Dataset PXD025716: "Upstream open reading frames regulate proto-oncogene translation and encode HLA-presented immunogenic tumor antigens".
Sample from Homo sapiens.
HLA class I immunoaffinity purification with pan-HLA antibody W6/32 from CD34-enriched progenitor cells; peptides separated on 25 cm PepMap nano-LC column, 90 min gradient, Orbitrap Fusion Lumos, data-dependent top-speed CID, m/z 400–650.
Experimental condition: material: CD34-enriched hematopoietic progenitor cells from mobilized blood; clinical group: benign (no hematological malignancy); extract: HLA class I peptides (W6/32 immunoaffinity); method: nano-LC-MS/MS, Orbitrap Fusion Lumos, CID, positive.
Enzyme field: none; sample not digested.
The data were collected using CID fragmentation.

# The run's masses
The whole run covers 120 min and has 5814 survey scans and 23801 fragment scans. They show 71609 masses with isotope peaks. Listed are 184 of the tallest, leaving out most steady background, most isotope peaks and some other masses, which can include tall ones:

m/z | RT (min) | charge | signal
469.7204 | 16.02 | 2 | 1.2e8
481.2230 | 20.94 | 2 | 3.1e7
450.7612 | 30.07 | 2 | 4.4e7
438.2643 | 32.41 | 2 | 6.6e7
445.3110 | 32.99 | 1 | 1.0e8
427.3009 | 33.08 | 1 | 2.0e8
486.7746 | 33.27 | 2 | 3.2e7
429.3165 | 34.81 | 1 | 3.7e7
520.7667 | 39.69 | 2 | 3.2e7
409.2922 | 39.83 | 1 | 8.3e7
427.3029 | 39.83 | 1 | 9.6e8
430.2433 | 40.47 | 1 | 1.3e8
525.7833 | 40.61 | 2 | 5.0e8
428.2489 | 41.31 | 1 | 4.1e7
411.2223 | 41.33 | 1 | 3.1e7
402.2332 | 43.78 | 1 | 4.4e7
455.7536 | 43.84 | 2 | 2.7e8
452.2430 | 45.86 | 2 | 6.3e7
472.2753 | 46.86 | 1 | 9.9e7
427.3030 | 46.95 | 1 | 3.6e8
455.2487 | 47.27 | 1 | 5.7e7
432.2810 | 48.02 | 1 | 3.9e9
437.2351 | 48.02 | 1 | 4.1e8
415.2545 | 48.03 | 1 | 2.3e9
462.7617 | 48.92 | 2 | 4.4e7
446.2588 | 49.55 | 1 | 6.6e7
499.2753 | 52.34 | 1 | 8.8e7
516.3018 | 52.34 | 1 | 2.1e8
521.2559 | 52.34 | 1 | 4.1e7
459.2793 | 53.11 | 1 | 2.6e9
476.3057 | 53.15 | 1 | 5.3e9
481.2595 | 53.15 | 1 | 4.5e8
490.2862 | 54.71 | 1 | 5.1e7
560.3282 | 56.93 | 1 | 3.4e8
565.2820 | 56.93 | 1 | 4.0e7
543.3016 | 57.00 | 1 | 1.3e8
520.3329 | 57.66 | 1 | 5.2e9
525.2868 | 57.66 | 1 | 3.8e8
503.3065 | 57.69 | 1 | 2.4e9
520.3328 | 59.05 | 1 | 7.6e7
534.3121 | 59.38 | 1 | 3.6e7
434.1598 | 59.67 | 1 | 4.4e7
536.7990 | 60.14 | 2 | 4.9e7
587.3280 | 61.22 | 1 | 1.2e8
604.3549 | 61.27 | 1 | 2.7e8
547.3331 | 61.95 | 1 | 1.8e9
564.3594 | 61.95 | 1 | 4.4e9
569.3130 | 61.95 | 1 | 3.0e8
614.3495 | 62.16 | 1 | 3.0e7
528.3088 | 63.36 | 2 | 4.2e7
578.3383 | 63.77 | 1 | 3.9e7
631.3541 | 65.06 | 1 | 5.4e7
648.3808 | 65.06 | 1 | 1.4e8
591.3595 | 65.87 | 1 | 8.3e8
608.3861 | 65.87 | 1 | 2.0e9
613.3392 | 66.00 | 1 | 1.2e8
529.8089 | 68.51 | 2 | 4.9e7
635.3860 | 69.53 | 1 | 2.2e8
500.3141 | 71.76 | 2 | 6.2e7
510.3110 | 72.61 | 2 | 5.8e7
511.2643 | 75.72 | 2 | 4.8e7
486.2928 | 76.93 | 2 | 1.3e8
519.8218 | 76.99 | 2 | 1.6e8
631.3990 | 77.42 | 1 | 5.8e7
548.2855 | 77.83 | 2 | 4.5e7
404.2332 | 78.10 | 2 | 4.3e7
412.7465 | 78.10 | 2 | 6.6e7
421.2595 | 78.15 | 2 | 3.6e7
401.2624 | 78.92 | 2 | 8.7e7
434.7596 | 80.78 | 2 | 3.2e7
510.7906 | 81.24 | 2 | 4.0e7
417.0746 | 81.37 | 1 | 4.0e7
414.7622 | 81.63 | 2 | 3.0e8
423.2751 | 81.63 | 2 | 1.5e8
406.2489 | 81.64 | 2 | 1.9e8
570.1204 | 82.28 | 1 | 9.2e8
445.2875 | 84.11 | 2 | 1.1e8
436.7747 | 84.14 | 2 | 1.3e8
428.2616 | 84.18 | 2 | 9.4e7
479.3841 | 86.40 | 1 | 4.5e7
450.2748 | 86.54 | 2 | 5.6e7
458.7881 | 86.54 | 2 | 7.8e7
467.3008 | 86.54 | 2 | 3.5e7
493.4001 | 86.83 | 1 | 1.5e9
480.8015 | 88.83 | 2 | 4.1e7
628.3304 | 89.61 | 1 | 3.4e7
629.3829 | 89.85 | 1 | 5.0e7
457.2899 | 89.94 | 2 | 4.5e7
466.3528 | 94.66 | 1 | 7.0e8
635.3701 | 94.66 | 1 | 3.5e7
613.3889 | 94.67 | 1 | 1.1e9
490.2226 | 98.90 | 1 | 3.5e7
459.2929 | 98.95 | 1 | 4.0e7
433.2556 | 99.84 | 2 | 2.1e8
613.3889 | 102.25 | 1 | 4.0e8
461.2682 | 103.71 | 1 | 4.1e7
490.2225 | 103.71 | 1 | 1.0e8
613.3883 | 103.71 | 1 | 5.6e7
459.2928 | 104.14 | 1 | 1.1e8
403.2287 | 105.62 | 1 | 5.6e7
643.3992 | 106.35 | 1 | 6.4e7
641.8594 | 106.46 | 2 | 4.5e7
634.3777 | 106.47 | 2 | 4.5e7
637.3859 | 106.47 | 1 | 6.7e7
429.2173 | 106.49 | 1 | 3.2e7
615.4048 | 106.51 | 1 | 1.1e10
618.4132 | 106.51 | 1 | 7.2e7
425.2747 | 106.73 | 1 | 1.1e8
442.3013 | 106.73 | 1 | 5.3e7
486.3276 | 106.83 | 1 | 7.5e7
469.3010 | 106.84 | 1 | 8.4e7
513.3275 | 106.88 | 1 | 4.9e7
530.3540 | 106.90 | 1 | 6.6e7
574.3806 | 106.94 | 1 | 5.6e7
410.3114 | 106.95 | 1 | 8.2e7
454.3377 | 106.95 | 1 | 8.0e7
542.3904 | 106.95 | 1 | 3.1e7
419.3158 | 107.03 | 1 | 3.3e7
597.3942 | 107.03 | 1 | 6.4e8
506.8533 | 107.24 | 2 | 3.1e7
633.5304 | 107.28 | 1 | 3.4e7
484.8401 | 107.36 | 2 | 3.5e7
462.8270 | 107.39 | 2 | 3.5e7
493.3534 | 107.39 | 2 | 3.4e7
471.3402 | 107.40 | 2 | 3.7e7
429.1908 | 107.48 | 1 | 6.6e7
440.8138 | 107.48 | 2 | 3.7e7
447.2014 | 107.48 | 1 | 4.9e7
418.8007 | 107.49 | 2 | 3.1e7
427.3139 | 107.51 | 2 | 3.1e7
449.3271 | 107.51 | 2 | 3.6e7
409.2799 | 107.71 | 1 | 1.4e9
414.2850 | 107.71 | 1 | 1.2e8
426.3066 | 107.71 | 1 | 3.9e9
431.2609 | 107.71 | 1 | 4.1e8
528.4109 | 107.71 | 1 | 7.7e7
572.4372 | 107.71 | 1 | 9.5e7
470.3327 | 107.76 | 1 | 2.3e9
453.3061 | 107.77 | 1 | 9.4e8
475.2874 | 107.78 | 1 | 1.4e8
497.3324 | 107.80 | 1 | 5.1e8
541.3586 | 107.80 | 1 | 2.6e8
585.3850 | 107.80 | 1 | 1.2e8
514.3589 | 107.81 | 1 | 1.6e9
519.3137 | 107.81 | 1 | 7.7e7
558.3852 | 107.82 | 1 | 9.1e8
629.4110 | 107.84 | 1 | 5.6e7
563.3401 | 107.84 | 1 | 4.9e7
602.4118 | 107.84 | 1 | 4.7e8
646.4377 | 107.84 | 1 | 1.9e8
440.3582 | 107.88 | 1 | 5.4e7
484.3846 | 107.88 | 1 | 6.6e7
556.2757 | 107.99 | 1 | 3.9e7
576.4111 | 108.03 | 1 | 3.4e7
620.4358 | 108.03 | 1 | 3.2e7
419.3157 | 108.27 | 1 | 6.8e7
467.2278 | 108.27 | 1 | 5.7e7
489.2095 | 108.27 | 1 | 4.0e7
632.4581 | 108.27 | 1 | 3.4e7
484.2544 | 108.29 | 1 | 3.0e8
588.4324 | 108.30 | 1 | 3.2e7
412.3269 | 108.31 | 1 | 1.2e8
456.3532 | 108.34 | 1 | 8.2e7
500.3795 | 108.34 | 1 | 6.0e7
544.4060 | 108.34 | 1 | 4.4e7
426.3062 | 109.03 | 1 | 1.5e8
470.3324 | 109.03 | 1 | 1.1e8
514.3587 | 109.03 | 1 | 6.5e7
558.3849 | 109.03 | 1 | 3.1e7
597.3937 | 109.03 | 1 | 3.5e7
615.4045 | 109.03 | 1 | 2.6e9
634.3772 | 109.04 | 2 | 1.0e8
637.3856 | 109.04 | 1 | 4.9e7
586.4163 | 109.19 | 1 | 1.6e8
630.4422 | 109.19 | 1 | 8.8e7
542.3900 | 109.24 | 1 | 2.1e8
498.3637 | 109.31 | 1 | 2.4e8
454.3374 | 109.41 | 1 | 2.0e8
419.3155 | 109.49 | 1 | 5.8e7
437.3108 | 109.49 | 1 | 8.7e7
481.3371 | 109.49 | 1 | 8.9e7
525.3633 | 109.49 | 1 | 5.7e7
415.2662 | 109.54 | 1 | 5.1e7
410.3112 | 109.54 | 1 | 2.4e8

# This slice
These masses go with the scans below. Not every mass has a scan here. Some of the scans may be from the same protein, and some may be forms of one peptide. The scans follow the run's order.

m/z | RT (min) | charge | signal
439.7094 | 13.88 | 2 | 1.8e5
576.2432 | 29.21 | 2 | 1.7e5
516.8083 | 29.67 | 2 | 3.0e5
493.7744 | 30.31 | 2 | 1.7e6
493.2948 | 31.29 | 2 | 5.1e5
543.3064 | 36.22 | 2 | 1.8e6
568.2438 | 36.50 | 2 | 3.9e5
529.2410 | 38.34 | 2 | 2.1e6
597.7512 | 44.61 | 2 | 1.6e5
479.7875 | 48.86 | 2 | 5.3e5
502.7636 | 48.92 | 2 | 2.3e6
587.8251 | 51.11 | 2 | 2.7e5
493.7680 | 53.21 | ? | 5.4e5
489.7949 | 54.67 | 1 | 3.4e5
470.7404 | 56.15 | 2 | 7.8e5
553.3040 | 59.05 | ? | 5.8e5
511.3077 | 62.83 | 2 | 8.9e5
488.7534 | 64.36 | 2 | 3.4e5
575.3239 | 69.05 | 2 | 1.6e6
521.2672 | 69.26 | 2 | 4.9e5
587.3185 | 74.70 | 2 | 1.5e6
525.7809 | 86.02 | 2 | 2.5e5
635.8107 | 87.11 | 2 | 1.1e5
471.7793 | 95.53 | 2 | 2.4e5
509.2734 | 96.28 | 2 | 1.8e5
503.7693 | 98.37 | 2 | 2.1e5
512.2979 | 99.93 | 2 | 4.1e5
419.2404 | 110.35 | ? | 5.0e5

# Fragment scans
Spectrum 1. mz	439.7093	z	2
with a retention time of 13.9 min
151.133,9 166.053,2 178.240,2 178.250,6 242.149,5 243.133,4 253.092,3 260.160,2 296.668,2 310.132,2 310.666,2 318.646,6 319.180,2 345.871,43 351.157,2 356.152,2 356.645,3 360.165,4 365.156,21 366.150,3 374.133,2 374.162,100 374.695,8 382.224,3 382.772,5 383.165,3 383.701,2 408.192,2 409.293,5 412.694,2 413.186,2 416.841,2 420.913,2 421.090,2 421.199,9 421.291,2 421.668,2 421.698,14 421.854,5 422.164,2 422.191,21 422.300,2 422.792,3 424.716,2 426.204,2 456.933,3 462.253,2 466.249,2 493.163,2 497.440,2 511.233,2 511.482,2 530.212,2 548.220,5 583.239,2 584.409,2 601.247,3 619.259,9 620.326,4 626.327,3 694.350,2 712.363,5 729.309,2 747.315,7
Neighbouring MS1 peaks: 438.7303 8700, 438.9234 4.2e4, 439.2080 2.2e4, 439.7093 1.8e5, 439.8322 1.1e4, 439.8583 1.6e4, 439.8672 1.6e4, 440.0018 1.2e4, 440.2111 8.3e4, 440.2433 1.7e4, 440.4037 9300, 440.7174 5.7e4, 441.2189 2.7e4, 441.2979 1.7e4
Possible peptides:
1. DHHGTAQL	0.99
Source protein: Integrator complex subunit 3 (INTS3, Q68E01)
Marked peaks:
- y2-H2O, 242.149
- y2-NH3, 243.133
- b2, 253.092
- y2, 260.160
- b6++, 310.132
- b7-H2O++, 365.156
- b7++, 374.162
- b5-H2O, 530.212
- b5, 548.220
- b6-H2O, 601.247
- b6, 619.259
- y6, 626.327
- b7-H2O, 729.309
- b7, 747.315

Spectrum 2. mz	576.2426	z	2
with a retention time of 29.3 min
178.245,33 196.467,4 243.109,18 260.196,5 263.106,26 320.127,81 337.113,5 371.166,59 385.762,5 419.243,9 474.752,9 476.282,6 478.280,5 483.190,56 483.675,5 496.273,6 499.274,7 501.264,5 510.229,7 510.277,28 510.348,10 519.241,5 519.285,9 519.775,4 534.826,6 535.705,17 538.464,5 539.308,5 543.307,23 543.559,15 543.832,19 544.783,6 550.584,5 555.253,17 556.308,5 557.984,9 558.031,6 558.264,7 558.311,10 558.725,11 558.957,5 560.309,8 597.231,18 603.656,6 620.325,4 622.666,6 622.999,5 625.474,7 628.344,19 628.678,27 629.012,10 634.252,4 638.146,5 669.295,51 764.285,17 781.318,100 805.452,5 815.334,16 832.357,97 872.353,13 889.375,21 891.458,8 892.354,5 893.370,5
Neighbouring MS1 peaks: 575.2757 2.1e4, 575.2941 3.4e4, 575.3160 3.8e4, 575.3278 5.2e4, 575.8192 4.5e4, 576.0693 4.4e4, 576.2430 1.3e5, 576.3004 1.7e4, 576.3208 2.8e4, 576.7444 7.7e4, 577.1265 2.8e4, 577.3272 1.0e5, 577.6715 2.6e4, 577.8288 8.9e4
Possible peptides:
1. NQQPSNYGPM(ox)	0.99
Source protein: Heterogeneous nuclear ribonucleoproteins A2/B1 (HNRNPA2B1, P22626)
Marked peaks:
- b2, 243.109
- y2, 263.106
- y3, 320.127
- b3, 371.166
- y4, 483.190
- b5, 555.253
- y5, 597.231
- b6, 669.295
- y7-NH3, 764.285
- y7, 781.318
- b7-NH3, 815.334
- b7, 832.357
- b8-NH3, 872.353
- b8, 889.375
- y8-NH3, 892.354

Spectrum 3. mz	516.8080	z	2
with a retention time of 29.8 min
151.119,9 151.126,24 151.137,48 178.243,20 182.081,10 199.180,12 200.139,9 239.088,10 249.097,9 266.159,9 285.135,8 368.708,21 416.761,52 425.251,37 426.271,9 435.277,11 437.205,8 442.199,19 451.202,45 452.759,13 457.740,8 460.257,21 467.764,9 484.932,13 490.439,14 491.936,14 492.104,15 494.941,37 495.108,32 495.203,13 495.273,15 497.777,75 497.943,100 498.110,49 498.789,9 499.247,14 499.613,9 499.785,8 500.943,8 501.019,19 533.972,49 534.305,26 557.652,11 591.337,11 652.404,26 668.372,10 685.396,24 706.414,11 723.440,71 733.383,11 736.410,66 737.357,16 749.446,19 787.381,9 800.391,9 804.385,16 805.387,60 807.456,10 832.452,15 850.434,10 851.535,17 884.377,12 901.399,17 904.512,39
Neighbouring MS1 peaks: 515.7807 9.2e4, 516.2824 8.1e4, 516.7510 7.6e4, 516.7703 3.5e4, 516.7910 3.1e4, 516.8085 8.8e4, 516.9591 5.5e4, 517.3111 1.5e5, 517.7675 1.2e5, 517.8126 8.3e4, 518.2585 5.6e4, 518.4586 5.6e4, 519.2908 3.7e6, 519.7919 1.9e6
Possible peptides:
1. KPAELIAKY	0.60
2. KAPELLAKY	0.35
Source protein: Cullin-4B (CUL4B, Q13620), if the peptide is right
Marked peaks (top candidate):
- y1, 182.081
- b8++, 426.271
- y8++, 452.759
- b6, 652.404
- b7-NH3, 706.414
- b7, 723.440
- y7, 807.456
- b8, 851.535
- y8, 904.512

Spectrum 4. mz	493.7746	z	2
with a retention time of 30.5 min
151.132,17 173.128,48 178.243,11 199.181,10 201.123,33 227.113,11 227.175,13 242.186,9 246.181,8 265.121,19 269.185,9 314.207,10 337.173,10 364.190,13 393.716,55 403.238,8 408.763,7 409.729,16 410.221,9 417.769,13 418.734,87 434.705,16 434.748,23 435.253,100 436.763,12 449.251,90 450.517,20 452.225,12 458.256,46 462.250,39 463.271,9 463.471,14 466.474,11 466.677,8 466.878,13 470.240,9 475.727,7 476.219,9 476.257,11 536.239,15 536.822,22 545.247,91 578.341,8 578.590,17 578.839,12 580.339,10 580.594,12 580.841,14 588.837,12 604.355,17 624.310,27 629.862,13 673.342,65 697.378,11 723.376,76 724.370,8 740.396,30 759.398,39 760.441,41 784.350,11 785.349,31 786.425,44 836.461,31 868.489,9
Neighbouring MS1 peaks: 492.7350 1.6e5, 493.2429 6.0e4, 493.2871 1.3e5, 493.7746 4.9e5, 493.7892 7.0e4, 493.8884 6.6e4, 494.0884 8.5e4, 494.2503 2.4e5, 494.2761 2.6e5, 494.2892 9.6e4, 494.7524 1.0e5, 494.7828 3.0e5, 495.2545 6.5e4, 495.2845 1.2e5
Possible peptides:
1. SLIKGNFHA	0.99
Source protein: Protein S100-A8 (S100A8, P05109)
Marked peaks:
- a2, 173.128
- b2, 201.123
- y2, 227.113
- b3, 314.207
- y6++, 337.173
- y7++, 393.716
- b8++, 449.251
- y5, 545.247
- y6, 673.342
- b7, 760.441
- y7, 786.425

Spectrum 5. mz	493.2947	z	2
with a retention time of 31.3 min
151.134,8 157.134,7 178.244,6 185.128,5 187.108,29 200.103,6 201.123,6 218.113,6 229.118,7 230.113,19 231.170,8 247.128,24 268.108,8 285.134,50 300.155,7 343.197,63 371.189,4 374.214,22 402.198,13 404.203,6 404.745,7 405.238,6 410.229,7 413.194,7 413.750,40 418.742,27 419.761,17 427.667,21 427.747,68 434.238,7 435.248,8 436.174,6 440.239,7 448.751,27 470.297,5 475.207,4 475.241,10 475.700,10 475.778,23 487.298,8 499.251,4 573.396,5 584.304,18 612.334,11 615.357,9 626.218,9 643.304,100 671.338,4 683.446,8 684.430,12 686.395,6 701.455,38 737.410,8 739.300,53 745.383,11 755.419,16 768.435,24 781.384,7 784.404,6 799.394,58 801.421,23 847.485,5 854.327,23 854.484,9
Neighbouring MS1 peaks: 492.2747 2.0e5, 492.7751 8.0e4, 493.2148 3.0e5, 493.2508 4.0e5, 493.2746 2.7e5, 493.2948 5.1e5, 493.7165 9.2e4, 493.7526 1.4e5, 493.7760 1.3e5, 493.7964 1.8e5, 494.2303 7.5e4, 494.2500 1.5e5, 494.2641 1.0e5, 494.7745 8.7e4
Possible peptides:
1. FHQKTIVL	0.99
Source protein: Kinetochore protein Nuf2 (NUF2, Q9BZD4)
Marked peaks:
- y2, 231.170
- b2, 285.134
- b3, 413.194
- b7-H2O++, 418.742
- y7++, 419.761
- b7++, 427.747
- y5, 573.396
- y6-H2O, 683.446
- y6-NH3, 684.430
- y6, 701.455
- b6-H2O, 737.410
- b6, 755.419
- b7, 854.484
Further peaks fit a co-eluting peptide: TQLPGSSQPA, 2+, precursor 493.25. Ions: y2 187.108, b2 230.113, b3 343.197, y4 402.198, b6 584.304, y7 643.304, b7 671.338, b8 799.394

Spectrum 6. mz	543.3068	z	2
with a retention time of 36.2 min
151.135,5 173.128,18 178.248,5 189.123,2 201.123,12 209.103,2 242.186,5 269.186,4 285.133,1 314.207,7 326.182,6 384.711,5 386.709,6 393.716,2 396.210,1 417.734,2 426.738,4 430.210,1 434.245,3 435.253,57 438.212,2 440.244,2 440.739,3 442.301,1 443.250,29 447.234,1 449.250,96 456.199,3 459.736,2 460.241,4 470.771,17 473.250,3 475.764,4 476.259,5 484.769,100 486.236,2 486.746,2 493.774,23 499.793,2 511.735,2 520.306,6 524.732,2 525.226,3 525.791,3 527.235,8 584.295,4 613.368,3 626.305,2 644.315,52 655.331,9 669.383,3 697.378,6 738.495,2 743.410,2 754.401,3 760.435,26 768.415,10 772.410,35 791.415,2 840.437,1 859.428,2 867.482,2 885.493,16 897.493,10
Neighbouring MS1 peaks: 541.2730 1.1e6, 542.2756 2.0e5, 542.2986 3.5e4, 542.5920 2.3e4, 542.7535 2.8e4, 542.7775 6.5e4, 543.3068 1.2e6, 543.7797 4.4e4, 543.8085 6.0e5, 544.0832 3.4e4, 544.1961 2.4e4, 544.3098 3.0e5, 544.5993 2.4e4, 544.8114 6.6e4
Against scan 4, this peptide measures about 99.06 Da heavier. The peaks in common include that scan's b2, b3, b7 and b8++. Shifted by that mass, divided by the ion's charge: scan 4's y2 to 326.182 (y3 here), y5 to 644.315 (y6 here), y6 to 772.410 (y7 here), y6++ to 386.709 (y7++ here), y7 to 885.493 (y8 here).
Possible peptides:
1. SLIKGNFHAV	0.99
Source protein: Protein S100-A8 (S100A8, P05109)
Marked peaks:
- a2, 173.128
- y2, 189.123
- b2, 201.123
- int(HA), 209.103
- int(IK), 242.186
- int(FH), 285.133
- b3, 314.207
- y3, 326.182
- y7++, 386.709
- b8-H2O++, 440.244
- b8-NH3++, 440.739
- b4, 442.301
- y8++, 443.250
- int(KGNF), 447.234
- b8++, 449.250
- int(GNFH), 456.199
- y4, 473.250
- b9-H2O++, 475.764
- b9-NH3++, 476.259
- b9++, 484.769
- y9++, 499.793
- b6, 613.368
- y6, 644.315
- b7-NH3, 743.410
- b7, 760.435
- y7, 772.410
- y8, 885.493
- b8, 897.493

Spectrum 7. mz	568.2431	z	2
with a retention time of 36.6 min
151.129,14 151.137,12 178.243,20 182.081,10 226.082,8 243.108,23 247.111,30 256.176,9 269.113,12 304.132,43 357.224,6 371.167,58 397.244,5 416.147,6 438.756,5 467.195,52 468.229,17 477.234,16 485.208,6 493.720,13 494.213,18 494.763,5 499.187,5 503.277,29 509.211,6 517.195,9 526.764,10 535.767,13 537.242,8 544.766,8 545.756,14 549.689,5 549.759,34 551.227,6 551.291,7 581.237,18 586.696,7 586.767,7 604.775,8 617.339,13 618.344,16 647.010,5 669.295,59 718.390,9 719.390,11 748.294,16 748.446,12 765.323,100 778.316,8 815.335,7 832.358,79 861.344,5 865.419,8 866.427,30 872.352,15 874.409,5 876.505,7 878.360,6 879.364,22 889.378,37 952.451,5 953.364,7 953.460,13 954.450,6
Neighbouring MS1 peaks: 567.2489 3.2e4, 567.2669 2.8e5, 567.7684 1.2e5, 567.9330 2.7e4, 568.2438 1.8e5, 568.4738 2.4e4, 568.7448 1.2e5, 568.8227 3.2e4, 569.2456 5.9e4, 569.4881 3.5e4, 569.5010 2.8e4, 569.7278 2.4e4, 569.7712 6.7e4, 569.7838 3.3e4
Relative to scan 2, the neutral mass is about 16.00 Da lighter. Recurring here: scan 2's b2, b3, b6, b7 and b8. Moved by the same mass: scan 2's y2 to 247.111, y3 to 304.132, y4 to 467.195, y5 to 581.237, y7 to 765.323.
Possible peptides:
1. NQQPSNYGPM	0.99
Source protein: Heterogeneous nuclear ribonucleoproteins A2/B1 (HNRNPA2B1, P22626)
Marked peaks:
- b2-NH3, 226.082
- b2, 243.108
- y2, 247.111
- y3, 304.132
- b3, 371.167
- y4, 467.195
- b5-H2O, 537.242
- y5, 581.237
- b6, 669.295
- y7-NH3, 748.294
- y7, 765.323
- b7-NH3, 815.335
- b7, 832.358
- b8-NH3, 872.352
- b8, 889.378
Further peaks fit a co-eluting peptide: VRTPYTM(ox)SY, 2+, precursor 567.27. Ions: y1 182.081, b2 256.176, y2 269.113, b3 357.224, y3 416.147, y4 517.195, b5 617.339, b6 718.390, b7 865.419, y7 878.360, b8 952.451

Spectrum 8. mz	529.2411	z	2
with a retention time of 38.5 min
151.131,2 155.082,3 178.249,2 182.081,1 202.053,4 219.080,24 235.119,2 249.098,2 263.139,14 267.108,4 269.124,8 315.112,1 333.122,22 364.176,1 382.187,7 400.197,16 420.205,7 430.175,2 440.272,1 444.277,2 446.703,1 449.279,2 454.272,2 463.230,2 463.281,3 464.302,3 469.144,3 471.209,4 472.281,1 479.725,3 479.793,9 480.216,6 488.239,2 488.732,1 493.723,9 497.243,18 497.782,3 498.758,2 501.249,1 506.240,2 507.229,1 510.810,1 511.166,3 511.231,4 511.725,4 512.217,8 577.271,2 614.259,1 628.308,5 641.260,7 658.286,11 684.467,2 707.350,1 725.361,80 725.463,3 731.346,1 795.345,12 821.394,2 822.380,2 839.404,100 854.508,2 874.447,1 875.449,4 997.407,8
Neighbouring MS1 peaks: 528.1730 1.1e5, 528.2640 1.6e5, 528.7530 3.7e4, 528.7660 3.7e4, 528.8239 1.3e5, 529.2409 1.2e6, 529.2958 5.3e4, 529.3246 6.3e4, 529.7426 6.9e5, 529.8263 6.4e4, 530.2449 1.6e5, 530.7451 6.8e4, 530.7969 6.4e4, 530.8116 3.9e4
Possible peptides:
1. AM(ox)NPVEHPF	0.99
Source protein: Large ribosomal subunit protein uL2 (RPL8, P62917)
Marked peaks:
- b2-CH4SO, 155.082
- b2, 219.080
- int(HP), 235.119
- int(EH-H2O), 249.098
- y2, 263.139
- int(EH), 267.108
- b3-CH4SO, 269.124
- b3-H2O, 315.112
- b3, 333.122
- y3-H2O, 382.187
- y3, 400.197
- y7++, 420.205
- b4, 430.175
- b8++, 446.703
- int(PVEH), 463.230
- y8++, 493.723
- parent-CH4SO++, 497.243
- b5-H2O, 511.231
- b5-NH3, 512.217
- y5, 628.308
- b6-NH3, 641.260
- b6, 658.286
- y6-H2O, 707.350
- y6, 725.361
- b7-CH4SO, 731.346
- b7, 795.345
- y7-H2O, 821.394
- y7-NH3, 822.380
- y7, 839.404

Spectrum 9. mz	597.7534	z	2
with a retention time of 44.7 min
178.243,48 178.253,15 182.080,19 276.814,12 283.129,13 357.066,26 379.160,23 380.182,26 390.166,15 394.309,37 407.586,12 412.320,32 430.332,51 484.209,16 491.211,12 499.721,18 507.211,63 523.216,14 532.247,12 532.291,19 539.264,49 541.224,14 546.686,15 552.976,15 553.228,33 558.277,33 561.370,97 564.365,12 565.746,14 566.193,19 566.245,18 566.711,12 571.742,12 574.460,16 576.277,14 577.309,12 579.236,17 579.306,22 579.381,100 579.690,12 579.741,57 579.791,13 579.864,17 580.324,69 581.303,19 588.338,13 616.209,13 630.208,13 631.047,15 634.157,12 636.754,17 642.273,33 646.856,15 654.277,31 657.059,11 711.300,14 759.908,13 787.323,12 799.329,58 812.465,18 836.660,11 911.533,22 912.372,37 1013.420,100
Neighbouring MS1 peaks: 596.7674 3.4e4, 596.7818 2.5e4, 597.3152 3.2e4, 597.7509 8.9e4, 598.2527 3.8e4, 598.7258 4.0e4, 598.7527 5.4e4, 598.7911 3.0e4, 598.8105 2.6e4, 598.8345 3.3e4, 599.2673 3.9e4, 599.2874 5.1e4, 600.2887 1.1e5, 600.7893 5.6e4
Possible peptides:
1. YPEYTGSNTY	0.99
Source protein: Guanine nucleotide-binding protein G(i) subunit alpha-3 (GNAI3, P08754)
Marked peaks:
- y1, 182.080
- y2, 283.129
- y3-H2O, 379.160
- b3, 390.166
- y4, 484.209
- int(PEYT), 491.211
- y5-H2O, 523.216
- y5, 541.224
- b4, 553.228
- y6, 642.273
- b5, 654.277
- b6, 711.300
- y7-H2O, 787.323
- b8, 912.372
- b9, 1013.420

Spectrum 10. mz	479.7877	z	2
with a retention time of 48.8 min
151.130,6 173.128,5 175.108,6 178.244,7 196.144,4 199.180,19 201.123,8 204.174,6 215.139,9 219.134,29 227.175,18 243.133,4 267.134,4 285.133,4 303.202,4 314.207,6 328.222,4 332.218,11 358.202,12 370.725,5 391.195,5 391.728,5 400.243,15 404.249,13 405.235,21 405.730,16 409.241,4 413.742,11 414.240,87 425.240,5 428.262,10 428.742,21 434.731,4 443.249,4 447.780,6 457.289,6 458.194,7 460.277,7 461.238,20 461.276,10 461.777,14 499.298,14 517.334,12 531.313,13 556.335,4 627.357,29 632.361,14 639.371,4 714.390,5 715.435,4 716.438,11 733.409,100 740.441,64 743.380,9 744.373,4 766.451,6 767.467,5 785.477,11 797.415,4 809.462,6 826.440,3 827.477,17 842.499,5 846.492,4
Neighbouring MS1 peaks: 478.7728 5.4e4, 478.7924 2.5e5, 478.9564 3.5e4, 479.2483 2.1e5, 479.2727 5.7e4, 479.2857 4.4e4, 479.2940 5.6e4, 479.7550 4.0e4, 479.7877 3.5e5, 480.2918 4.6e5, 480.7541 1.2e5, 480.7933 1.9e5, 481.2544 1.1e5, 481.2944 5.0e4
Possible peptides:
1. SRALAQLSL	0.99
Source protein: Nicotinate phosphoribosyltransferase (NAPRT, Q6XQN6)
Marked peaks:
- y2-H2O, 201.123
- y2, 219.134
- y3-H2O, 314.207
- y3, 332.218
- b7++, 370.725
- b8-H2O++, 405.235
- b8-NH3++, 405.730
- b8++, 414.240
- b4, 428.262
- y4-NH3, 443.249
- y4, 460.277
- b5, 499.298
- y5, 531.313
- b6, 627.357
- y7, 715.435
- b7, 740.441
- b8-H2O, 809.462
- b8, 827.477
Further peaks fit a co-eluting peptide: ILTDITKGV, 2+, precursor 480.29. Ions: y2 175.108, b2 227.175, y3 303.202, b3 328.222, y4 404.249, y5 517.334, b5 556.335, y6 632.361, y7 733.409, b7 785.477, b8 842.499, y8 846.492

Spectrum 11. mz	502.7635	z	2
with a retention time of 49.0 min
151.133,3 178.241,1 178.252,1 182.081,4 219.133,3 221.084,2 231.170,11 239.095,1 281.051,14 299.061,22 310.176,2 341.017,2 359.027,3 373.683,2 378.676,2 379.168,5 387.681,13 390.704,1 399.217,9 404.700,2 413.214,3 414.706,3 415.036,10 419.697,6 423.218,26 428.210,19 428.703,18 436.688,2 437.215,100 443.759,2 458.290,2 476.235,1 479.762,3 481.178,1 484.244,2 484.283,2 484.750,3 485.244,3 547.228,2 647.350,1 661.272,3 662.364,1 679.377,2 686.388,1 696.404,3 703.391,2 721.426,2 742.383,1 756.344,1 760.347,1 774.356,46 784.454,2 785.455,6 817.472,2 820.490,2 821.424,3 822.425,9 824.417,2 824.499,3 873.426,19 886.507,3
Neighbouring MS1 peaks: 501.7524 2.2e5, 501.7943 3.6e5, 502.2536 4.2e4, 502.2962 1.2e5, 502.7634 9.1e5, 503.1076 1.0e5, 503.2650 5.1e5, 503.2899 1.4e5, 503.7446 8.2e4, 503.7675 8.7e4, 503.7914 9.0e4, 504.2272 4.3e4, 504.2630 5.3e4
Possible peptides:
1. SRDGMNIVL	0.99
Source protein: Integrator complex subunit 3 (INTS3, Q68E01)
Marked peaks:
- y2, 231.170
- b7-H2O++, 378.676
- b7-NH3++, 379.168
- b7++, 387.681
- b8-H2O++, 428.210
- b8-NH3++, 428.703
- b8++, 437.215
- b5, 547.228
- b6, 661.272
- b7-H2O, 756.344
- b7, 774.356
- b8, 873.426
Further peaks fit a co-eluting peptide: NAVNLAIKY, 2+, precursor 503.29. Ions: y1 182.081, y2 310.176, b7 696.404, y6 721.426, y7 820.490, b8 824.499

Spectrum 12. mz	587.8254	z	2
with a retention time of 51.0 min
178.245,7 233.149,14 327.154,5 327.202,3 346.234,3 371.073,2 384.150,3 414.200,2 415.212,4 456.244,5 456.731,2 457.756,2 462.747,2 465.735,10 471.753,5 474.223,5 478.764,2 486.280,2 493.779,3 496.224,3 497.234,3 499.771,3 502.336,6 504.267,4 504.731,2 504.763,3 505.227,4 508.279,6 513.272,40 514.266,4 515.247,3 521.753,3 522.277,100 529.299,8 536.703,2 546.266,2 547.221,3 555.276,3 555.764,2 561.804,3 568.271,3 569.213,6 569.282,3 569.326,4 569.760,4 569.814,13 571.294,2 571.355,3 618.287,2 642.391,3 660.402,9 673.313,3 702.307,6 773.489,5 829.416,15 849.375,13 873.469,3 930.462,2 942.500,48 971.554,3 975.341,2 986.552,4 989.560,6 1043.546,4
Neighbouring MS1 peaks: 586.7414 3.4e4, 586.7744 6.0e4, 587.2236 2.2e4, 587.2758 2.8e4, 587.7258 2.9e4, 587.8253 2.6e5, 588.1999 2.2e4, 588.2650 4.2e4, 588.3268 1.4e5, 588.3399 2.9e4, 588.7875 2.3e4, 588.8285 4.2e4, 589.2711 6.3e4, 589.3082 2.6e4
Possible peptides:
1. GQSELASRLTL	0.99
Source protein: Maspardin (SPG21, Q9NZD8)
Marked peaks:
- y2, 233.149
- y3, 346.234
- b4-H2O, 384.150
- b8++, 415.212
- b9-H2O++, 462.747
- b9++, 471.753
- y9-H2O++, 486.280
- b5-H2O, 497.234
- y4, 502.336
- b10-H2O++, 513.272
- b5, 515.247
- b10++, 522.277
- b6-H2O, 568.271
- y5-H2O, 571.355
- y6-H2O, 642.391
- y6, 660.402
- b7, 673.313
- y7, 773.489
- b8, 829.416
- b9, 942.500
- y9-H2O, 971.554
- y9, 989.560
- b10, 1043.546

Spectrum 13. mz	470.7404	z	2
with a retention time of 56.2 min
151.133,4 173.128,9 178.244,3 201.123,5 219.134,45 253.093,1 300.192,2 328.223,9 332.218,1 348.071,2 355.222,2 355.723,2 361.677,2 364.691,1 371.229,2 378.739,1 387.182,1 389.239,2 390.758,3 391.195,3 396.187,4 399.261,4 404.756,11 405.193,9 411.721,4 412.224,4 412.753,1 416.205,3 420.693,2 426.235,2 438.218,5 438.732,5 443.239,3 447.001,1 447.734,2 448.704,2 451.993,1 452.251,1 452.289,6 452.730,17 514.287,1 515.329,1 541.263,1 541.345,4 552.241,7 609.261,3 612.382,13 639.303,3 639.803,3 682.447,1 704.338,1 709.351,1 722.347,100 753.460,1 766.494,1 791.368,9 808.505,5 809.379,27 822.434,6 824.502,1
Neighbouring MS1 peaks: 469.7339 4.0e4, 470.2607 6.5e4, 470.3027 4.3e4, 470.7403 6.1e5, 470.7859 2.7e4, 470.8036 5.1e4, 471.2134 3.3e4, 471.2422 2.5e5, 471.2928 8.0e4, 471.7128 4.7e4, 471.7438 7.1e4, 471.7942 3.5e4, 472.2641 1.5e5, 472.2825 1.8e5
Possible peptides:
1. DHEGLGISI	0.98
Source protein: Golgi-associated PDZ and coiled-coil motif-containing protein (GOPC, Q9HD26)
Marked peaks:
- y2-H2O, 201.123
- y2, 219.134
- b2, 253.093
- y3, 332.218
- b7++, 361.677
- y4-H2O, 371.229
- y4, 389.239
- b8-H2O++, 396.187
- b8++, 405.193
- b5, 552.241
- b6, 609.261
- b7-H2O, 704.338
- b7, 722.347
- b8-H2O, 791.368
- b8, 809.379
Further peaks fit a co-eluting peptide: TRIGLAPVL, 2+, precursor 470.30. Ions: y3 328.223, y4 399.261, b5 541.345, b6 612.382, y7 682.447, b8 808.505

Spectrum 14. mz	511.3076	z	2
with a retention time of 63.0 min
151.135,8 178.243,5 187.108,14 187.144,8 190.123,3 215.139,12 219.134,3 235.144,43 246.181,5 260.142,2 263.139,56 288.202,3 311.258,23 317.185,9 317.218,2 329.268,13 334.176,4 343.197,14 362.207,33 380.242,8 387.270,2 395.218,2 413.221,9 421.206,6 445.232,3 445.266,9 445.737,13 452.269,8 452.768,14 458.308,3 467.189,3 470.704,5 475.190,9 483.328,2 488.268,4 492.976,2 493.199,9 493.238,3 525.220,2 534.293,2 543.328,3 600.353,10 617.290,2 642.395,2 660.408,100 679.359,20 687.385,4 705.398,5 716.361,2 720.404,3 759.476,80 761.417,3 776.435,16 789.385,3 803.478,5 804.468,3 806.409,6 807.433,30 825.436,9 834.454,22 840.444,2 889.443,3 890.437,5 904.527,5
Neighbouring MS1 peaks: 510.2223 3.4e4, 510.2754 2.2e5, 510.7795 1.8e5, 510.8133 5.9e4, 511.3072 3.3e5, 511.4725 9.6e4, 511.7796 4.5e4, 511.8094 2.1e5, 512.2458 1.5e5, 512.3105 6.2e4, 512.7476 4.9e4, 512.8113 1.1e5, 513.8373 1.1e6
Possible peptides:
1. YVVPFVAKV	0.99
Source protein: CCR4-NOT transcription complex subunit 1 (CNOT1, A5YKK6)
Marked peaks:
- a2, 235.144
- y2, 246.181
- b2, 263.139
- y3, 317.218
- b3, 362.207
- y7++, 380.242
- b8++, 452.768
- int(PFVAK), 543.328
- y6, 660.408
- b6-H2O, 687.385
- b6, 705.398
- y7, 759.476
- b7, 776.435
- b8, 904.527

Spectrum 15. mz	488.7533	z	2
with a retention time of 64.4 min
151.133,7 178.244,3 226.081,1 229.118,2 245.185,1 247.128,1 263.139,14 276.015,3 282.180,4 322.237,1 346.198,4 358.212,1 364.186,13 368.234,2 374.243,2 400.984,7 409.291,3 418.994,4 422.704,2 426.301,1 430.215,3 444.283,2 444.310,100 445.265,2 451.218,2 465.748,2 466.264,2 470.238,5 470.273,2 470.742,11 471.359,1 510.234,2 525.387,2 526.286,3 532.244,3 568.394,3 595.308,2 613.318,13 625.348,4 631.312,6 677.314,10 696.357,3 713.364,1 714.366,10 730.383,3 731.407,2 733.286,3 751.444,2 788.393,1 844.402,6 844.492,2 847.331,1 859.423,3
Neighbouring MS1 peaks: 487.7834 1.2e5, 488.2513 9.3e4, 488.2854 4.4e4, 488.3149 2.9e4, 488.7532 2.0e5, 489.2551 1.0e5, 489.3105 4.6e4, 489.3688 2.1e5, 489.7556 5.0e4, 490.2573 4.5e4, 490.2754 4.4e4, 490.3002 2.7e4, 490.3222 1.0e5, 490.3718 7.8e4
Possible peptides:
1. LSVPESTPF	0.99
Source protein: Ubiquitin-fold modifier 1 (UFM1, P61960)
Marked peaks:
- y2, 263.139
- b3-H2O, 282.180
- y3, 364.186
- y4, 451.218
- b5, 526.286
- b6-H2O, 595.308
- b6, 613.318
- y6, 677.314
- b7-H2O, 696.357
- b7, 714.366

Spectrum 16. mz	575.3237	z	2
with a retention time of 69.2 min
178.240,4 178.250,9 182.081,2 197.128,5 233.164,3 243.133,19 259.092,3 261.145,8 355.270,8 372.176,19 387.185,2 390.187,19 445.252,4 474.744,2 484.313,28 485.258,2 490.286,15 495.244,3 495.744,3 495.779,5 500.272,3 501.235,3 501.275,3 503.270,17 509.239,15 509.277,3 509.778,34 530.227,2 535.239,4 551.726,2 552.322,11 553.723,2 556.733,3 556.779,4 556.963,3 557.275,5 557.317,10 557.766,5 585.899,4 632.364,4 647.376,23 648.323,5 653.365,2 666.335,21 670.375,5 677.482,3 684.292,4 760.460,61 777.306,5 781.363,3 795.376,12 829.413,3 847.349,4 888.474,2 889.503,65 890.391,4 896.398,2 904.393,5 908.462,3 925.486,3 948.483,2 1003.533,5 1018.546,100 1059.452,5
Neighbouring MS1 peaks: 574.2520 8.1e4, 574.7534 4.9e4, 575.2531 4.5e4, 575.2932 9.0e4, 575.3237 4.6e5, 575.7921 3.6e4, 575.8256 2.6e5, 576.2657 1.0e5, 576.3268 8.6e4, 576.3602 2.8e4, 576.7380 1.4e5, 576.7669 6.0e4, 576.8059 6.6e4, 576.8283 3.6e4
Possible peptides:
1. KLLEYIEEI	0.99
Source protein: Hyaluronan mediated motility receptor (HMMR, O75330)
Marked peaks:
- y2-H2O, 243.133
- int(EE), 259.092
- y2, 261.145
- b3, 355.270
- y3-H2O, 372.176
- y3, 390.187
- b7++, 445.252
- b4, 484.313
- y4-H2O, 485.258
- y4, 503.270
- b8++, 509.778
- int(EYIE), 535.239
- b5, 647.376
- y5-H2O, 648.323
- y5, 666.335
- b6, 760.460
- y6, 795.376
- b7, 889.503
- y7, 908.462
- y8-H2O, 1003.533
- b8, 1018.546

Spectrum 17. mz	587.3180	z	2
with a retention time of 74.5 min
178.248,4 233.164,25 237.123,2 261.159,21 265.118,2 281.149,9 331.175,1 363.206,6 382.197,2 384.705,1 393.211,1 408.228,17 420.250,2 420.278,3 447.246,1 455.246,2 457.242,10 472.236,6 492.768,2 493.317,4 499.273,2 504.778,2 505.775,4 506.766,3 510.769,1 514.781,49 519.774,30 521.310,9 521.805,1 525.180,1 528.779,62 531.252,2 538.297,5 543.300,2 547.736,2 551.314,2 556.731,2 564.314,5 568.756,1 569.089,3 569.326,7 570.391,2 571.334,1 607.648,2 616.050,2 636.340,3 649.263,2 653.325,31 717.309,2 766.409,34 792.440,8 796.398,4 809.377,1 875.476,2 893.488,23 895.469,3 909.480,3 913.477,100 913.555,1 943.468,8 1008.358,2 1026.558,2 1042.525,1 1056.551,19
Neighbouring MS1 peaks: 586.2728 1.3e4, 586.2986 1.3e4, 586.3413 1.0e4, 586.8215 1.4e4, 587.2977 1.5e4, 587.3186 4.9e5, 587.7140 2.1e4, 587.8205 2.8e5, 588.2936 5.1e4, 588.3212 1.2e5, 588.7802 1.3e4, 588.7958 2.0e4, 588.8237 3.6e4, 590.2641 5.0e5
Possible peptides:
1. FLFLDRTYV	0.99
Source protein: Cullin-4B (CUL4B, Q13620) (or a close relative)
Marked peaks:
- a2, 233.164
- int(TY-CO), 237.123
- b2, 261.159
- int(TY), 265.118
- y2, 281.149
- y3, 382.197
- b3, 408.228
- b7++, 447.246
- y7++, 457.242
- a4, 493.317
- y8-H2O++, 504.778
- b8-H2O++, 519.774
- b4, 521.310
- b8++, 528.779
- y4, 538.297
- b5, 636.340
- y5, 653.325
- y6, 766.409
- b6, 792.440
- b7-H2O, 875.476
- b7, 893.488
- y7-H2O, 895.469
- y7, 913.477
- y8, 1026.558
- b8, 1056.551

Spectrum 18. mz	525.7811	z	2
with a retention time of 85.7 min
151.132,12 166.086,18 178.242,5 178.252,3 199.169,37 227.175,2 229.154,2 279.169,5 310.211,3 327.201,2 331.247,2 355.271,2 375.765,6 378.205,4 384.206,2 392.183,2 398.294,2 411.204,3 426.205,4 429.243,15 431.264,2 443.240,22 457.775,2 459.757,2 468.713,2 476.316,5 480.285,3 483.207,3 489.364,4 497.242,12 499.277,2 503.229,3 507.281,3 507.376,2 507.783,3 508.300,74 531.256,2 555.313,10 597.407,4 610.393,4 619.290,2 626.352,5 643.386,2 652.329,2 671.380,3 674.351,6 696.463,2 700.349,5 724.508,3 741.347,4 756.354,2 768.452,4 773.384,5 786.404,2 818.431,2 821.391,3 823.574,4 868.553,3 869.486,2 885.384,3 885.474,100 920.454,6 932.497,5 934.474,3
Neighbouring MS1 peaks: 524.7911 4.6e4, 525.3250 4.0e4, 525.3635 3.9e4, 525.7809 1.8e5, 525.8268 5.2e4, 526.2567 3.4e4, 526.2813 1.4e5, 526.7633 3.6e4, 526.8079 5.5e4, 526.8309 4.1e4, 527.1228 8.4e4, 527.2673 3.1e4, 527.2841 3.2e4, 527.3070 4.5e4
Possible peptides:
1. IPVTIM(ox)DVF	0.95
Source protein: Maspardin (SPG21, Q9NZD8)
Marked peaks:
- y1, 166.086
- b3, 310.211
- a6, 643.386
- b6, 671.380
- y6, 741.347
- b7, 786.404
- b8, 885.474

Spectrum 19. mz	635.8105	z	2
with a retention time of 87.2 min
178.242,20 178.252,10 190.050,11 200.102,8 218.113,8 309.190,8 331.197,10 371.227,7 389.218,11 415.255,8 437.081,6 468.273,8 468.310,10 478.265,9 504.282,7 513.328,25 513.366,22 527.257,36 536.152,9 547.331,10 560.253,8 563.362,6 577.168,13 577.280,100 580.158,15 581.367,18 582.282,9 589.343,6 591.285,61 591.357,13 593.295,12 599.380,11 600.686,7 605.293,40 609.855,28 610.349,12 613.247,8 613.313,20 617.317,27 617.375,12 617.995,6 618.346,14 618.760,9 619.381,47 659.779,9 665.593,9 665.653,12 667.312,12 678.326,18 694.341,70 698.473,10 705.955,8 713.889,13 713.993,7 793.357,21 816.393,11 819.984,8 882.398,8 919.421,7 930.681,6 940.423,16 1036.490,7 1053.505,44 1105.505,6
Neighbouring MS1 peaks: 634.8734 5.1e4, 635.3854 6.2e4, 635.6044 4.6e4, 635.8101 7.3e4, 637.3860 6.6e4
Possible peptides:
1. FLQGMTDFLQA	0.99
Source protein: Large proline-rich protein BAG6 (BAG6, P46379)
Marked peaks:
- y2-H2O, 200.102
- y2, 218.113
- y3, 331.197
- b3, 389.218
- y4, 478.265
- b5-NH3, 560.253
- b5, 577.280
- y5, 593.295
- b6, 678.326
- y6, 694.341
- b7, 793.357
- y8, 882.398
- b8, 940.423
- b9, 1053.505

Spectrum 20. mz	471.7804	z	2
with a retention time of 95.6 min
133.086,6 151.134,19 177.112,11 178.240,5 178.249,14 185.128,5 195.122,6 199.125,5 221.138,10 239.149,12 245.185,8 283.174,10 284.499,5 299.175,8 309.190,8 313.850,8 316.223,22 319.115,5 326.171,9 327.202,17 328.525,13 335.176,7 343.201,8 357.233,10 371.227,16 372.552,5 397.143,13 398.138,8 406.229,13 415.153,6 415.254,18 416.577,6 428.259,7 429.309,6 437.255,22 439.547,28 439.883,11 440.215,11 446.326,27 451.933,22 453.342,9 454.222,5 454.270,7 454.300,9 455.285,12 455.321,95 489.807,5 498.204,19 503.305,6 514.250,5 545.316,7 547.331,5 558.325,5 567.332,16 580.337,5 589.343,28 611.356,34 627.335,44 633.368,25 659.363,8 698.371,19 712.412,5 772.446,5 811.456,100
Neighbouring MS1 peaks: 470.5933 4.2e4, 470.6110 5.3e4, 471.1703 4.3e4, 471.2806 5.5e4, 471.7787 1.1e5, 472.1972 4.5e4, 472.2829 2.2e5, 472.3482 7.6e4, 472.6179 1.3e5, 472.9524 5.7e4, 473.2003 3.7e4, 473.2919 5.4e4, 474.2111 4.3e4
Possible peptides:
1. GLIDDIALI	0.95
Source protein: BTB/POZ domain-containing protein KCTD9 (KCTD9, Q7L273)
Marked peaks:
- y2, 245.185
- y3, 316.223
- y4, 429.309
- b5, 514.250
- b6, 627.335
- y6, 659.363
- b7, 698.371
- y7, 772.446
- b8, 811.456

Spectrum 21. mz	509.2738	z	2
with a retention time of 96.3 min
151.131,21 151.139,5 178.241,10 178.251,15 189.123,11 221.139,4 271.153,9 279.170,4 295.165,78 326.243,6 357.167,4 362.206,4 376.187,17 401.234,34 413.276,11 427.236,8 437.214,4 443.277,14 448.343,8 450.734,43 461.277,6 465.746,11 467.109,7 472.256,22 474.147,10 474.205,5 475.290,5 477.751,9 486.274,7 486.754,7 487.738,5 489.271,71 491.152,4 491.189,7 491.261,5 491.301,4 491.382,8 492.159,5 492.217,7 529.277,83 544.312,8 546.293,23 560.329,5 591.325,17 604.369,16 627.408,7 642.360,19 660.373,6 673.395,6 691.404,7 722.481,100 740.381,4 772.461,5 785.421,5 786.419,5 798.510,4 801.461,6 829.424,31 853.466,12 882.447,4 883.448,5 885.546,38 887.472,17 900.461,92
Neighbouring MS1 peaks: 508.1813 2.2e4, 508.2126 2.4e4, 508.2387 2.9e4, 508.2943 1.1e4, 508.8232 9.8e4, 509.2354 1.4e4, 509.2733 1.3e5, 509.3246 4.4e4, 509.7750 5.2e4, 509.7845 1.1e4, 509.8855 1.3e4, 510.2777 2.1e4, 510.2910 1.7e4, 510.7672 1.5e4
Possible peptides:
1. FLDLGPWAV	0.99
Source protein: Regulatory-associated protein of mTOR (RPTOR, Q8N122)
Marked peaks:
- y2, 189.123
- b3, 376.187
- a4, 461.277
- y4, 472.256
- b4, 489.271
- y5, 529.277
- b5, 546.293
- y6, 642.360
- b7, 829.424
- b8-H2O, 882.447
- b8-H2O isotope, 883.448
- b8, 900.461
Further peaks fit a co-eluting peptide: ILVSPLVYL, 2+, precursor 508.82. Ions: y2 295.165, b3 326.243, b4 413.276, y5 604.369, y6 691.404, b7 722.481, b8 885.546

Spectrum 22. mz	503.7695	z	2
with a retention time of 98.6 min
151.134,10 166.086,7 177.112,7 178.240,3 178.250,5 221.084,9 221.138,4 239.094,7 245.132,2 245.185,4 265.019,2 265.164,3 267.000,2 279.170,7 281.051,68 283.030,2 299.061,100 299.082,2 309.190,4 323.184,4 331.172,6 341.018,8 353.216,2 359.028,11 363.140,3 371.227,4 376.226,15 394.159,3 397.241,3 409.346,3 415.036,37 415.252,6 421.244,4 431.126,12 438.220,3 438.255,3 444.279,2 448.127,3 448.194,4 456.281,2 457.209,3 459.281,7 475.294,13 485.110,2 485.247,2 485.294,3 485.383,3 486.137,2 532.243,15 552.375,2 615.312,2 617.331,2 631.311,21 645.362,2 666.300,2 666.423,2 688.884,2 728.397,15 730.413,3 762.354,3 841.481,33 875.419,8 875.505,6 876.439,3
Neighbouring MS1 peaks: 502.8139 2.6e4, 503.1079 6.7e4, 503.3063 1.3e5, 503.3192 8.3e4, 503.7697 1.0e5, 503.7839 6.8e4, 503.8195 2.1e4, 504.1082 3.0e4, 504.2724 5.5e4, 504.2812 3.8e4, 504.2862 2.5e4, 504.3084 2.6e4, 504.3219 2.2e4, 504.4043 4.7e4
Possible peptides:
1. SMVDVVMLL	0.90
Source protein: Large proline-rich protein BAG6 (BAG6, P46379)
Marked peaks:
- y2, 245.185
- y3, 376.226
- y4, 475.294
- b5, 532.243
- b6, 631.311
- b7, 762.354

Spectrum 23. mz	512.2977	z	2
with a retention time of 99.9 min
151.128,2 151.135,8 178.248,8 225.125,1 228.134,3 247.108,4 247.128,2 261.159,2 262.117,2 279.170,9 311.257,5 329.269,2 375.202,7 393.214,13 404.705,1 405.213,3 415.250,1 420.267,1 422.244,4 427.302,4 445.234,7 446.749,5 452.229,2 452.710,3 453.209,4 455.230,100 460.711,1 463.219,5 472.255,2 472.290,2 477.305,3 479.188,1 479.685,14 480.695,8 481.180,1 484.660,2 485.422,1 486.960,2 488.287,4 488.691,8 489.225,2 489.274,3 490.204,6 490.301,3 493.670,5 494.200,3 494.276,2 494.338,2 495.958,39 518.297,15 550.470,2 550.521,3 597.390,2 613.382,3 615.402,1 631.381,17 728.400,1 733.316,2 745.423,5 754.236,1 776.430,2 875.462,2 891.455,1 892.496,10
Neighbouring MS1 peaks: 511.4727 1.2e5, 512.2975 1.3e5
Possible peptides:
1. FLSGIINFI	0.98
Source protein: Kinetochore protein Nuf2 (NUF2, Q9BZD4)
Marked peaks:
- b2, 261.159
- y2, 279.170
- y3-H2O, 375.202
- y3, 393.214
- b4, 405.213
- y4-H2O, 488.287
- y4-NH3, 489.274
- a5, 490.301
- b5, 518.297
- b6, 631.381
- b7-NH3, 728.400
- b7, 745.423
- b8-NH3, 875.462
- b8, 892.496

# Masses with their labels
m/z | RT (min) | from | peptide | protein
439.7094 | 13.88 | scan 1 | DHHGTAQL | INTS3
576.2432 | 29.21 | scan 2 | NQQPSNYGPM(ox) | HNRNPA2B1
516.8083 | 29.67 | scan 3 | KPAELIAKY (uncertain) | CUL4B, if the peptide is right
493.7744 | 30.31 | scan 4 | SLIKGNFHA | S100A8
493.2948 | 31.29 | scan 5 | FHQKTIVL | NUF2
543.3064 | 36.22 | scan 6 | SLIKGNFHAV | S100A8
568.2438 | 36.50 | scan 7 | NQQPSNYGPM | HNRNPA2B1
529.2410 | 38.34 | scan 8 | AM(ox)NPVEHPF | RPL8
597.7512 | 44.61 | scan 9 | YPEYTGSNTY | GNAI3
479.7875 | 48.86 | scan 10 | SRALAQLSL | NAPRT
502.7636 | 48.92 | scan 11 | SRDGMNIVL | INTS3
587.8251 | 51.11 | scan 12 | GQSELASRLTL | SPG21
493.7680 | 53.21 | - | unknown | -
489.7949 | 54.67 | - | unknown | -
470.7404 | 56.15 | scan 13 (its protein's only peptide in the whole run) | DHEGLGISI | GOPC (rests on one peptide)
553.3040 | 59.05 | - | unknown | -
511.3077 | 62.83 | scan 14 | YVVPFVAKV | CNOT1
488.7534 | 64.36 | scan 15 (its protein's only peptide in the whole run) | LSVPESTPF | UFM1 (rests on one peptide)
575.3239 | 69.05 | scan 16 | KLLEYIEEI | HMMR
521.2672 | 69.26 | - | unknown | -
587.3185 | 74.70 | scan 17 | FLFLDRTYV | CUL4B (or a close relative)
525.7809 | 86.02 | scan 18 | IPVTIM(ox)DVF | SPG21
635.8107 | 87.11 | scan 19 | FLQGMTDFLQA | BAG6
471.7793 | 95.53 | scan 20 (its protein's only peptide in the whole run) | GLIDDIALI | KCTD9 (rests on one peptide)
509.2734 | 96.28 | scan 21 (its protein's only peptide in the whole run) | FLDLGPWAV | RPTOR (rests on one peptide)
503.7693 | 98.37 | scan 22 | SMVDVVMLL | BAG6
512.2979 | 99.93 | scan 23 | FLSGIINFI | NUF2
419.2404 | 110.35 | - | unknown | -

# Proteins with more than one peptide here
- Scans 1 and 11: 2 peptides of Integrator complex subunit 3 (INTS3, Q68E01). These scans cover residues 115-123 and 219-226 of its 1043 residues.
- Scans 4 and 6: 2 peptides of Protein S100-A8 (S100A8, P05109). These scans cover residues 20-29 of its 93 residues.
- Scans 5 and 23: 2 peptides of Kinetochore protein Nuf2 (NUF2, Q9BZD4). These scans cover residues 120-128 and 198-205 of its 464 residues.
- Scans 12 and 18: 2 peptides of Maspardin (SPG21, Q9NZD8). These scans cover residues 192-202 and 217-225 of its 308 residues.
- Scans 19 and 22: 2 peptides of Large proline-rich protein BAG6 (BAG6, P46379). These scans cover residues 642-652 and 763-771 of its 1132 residues.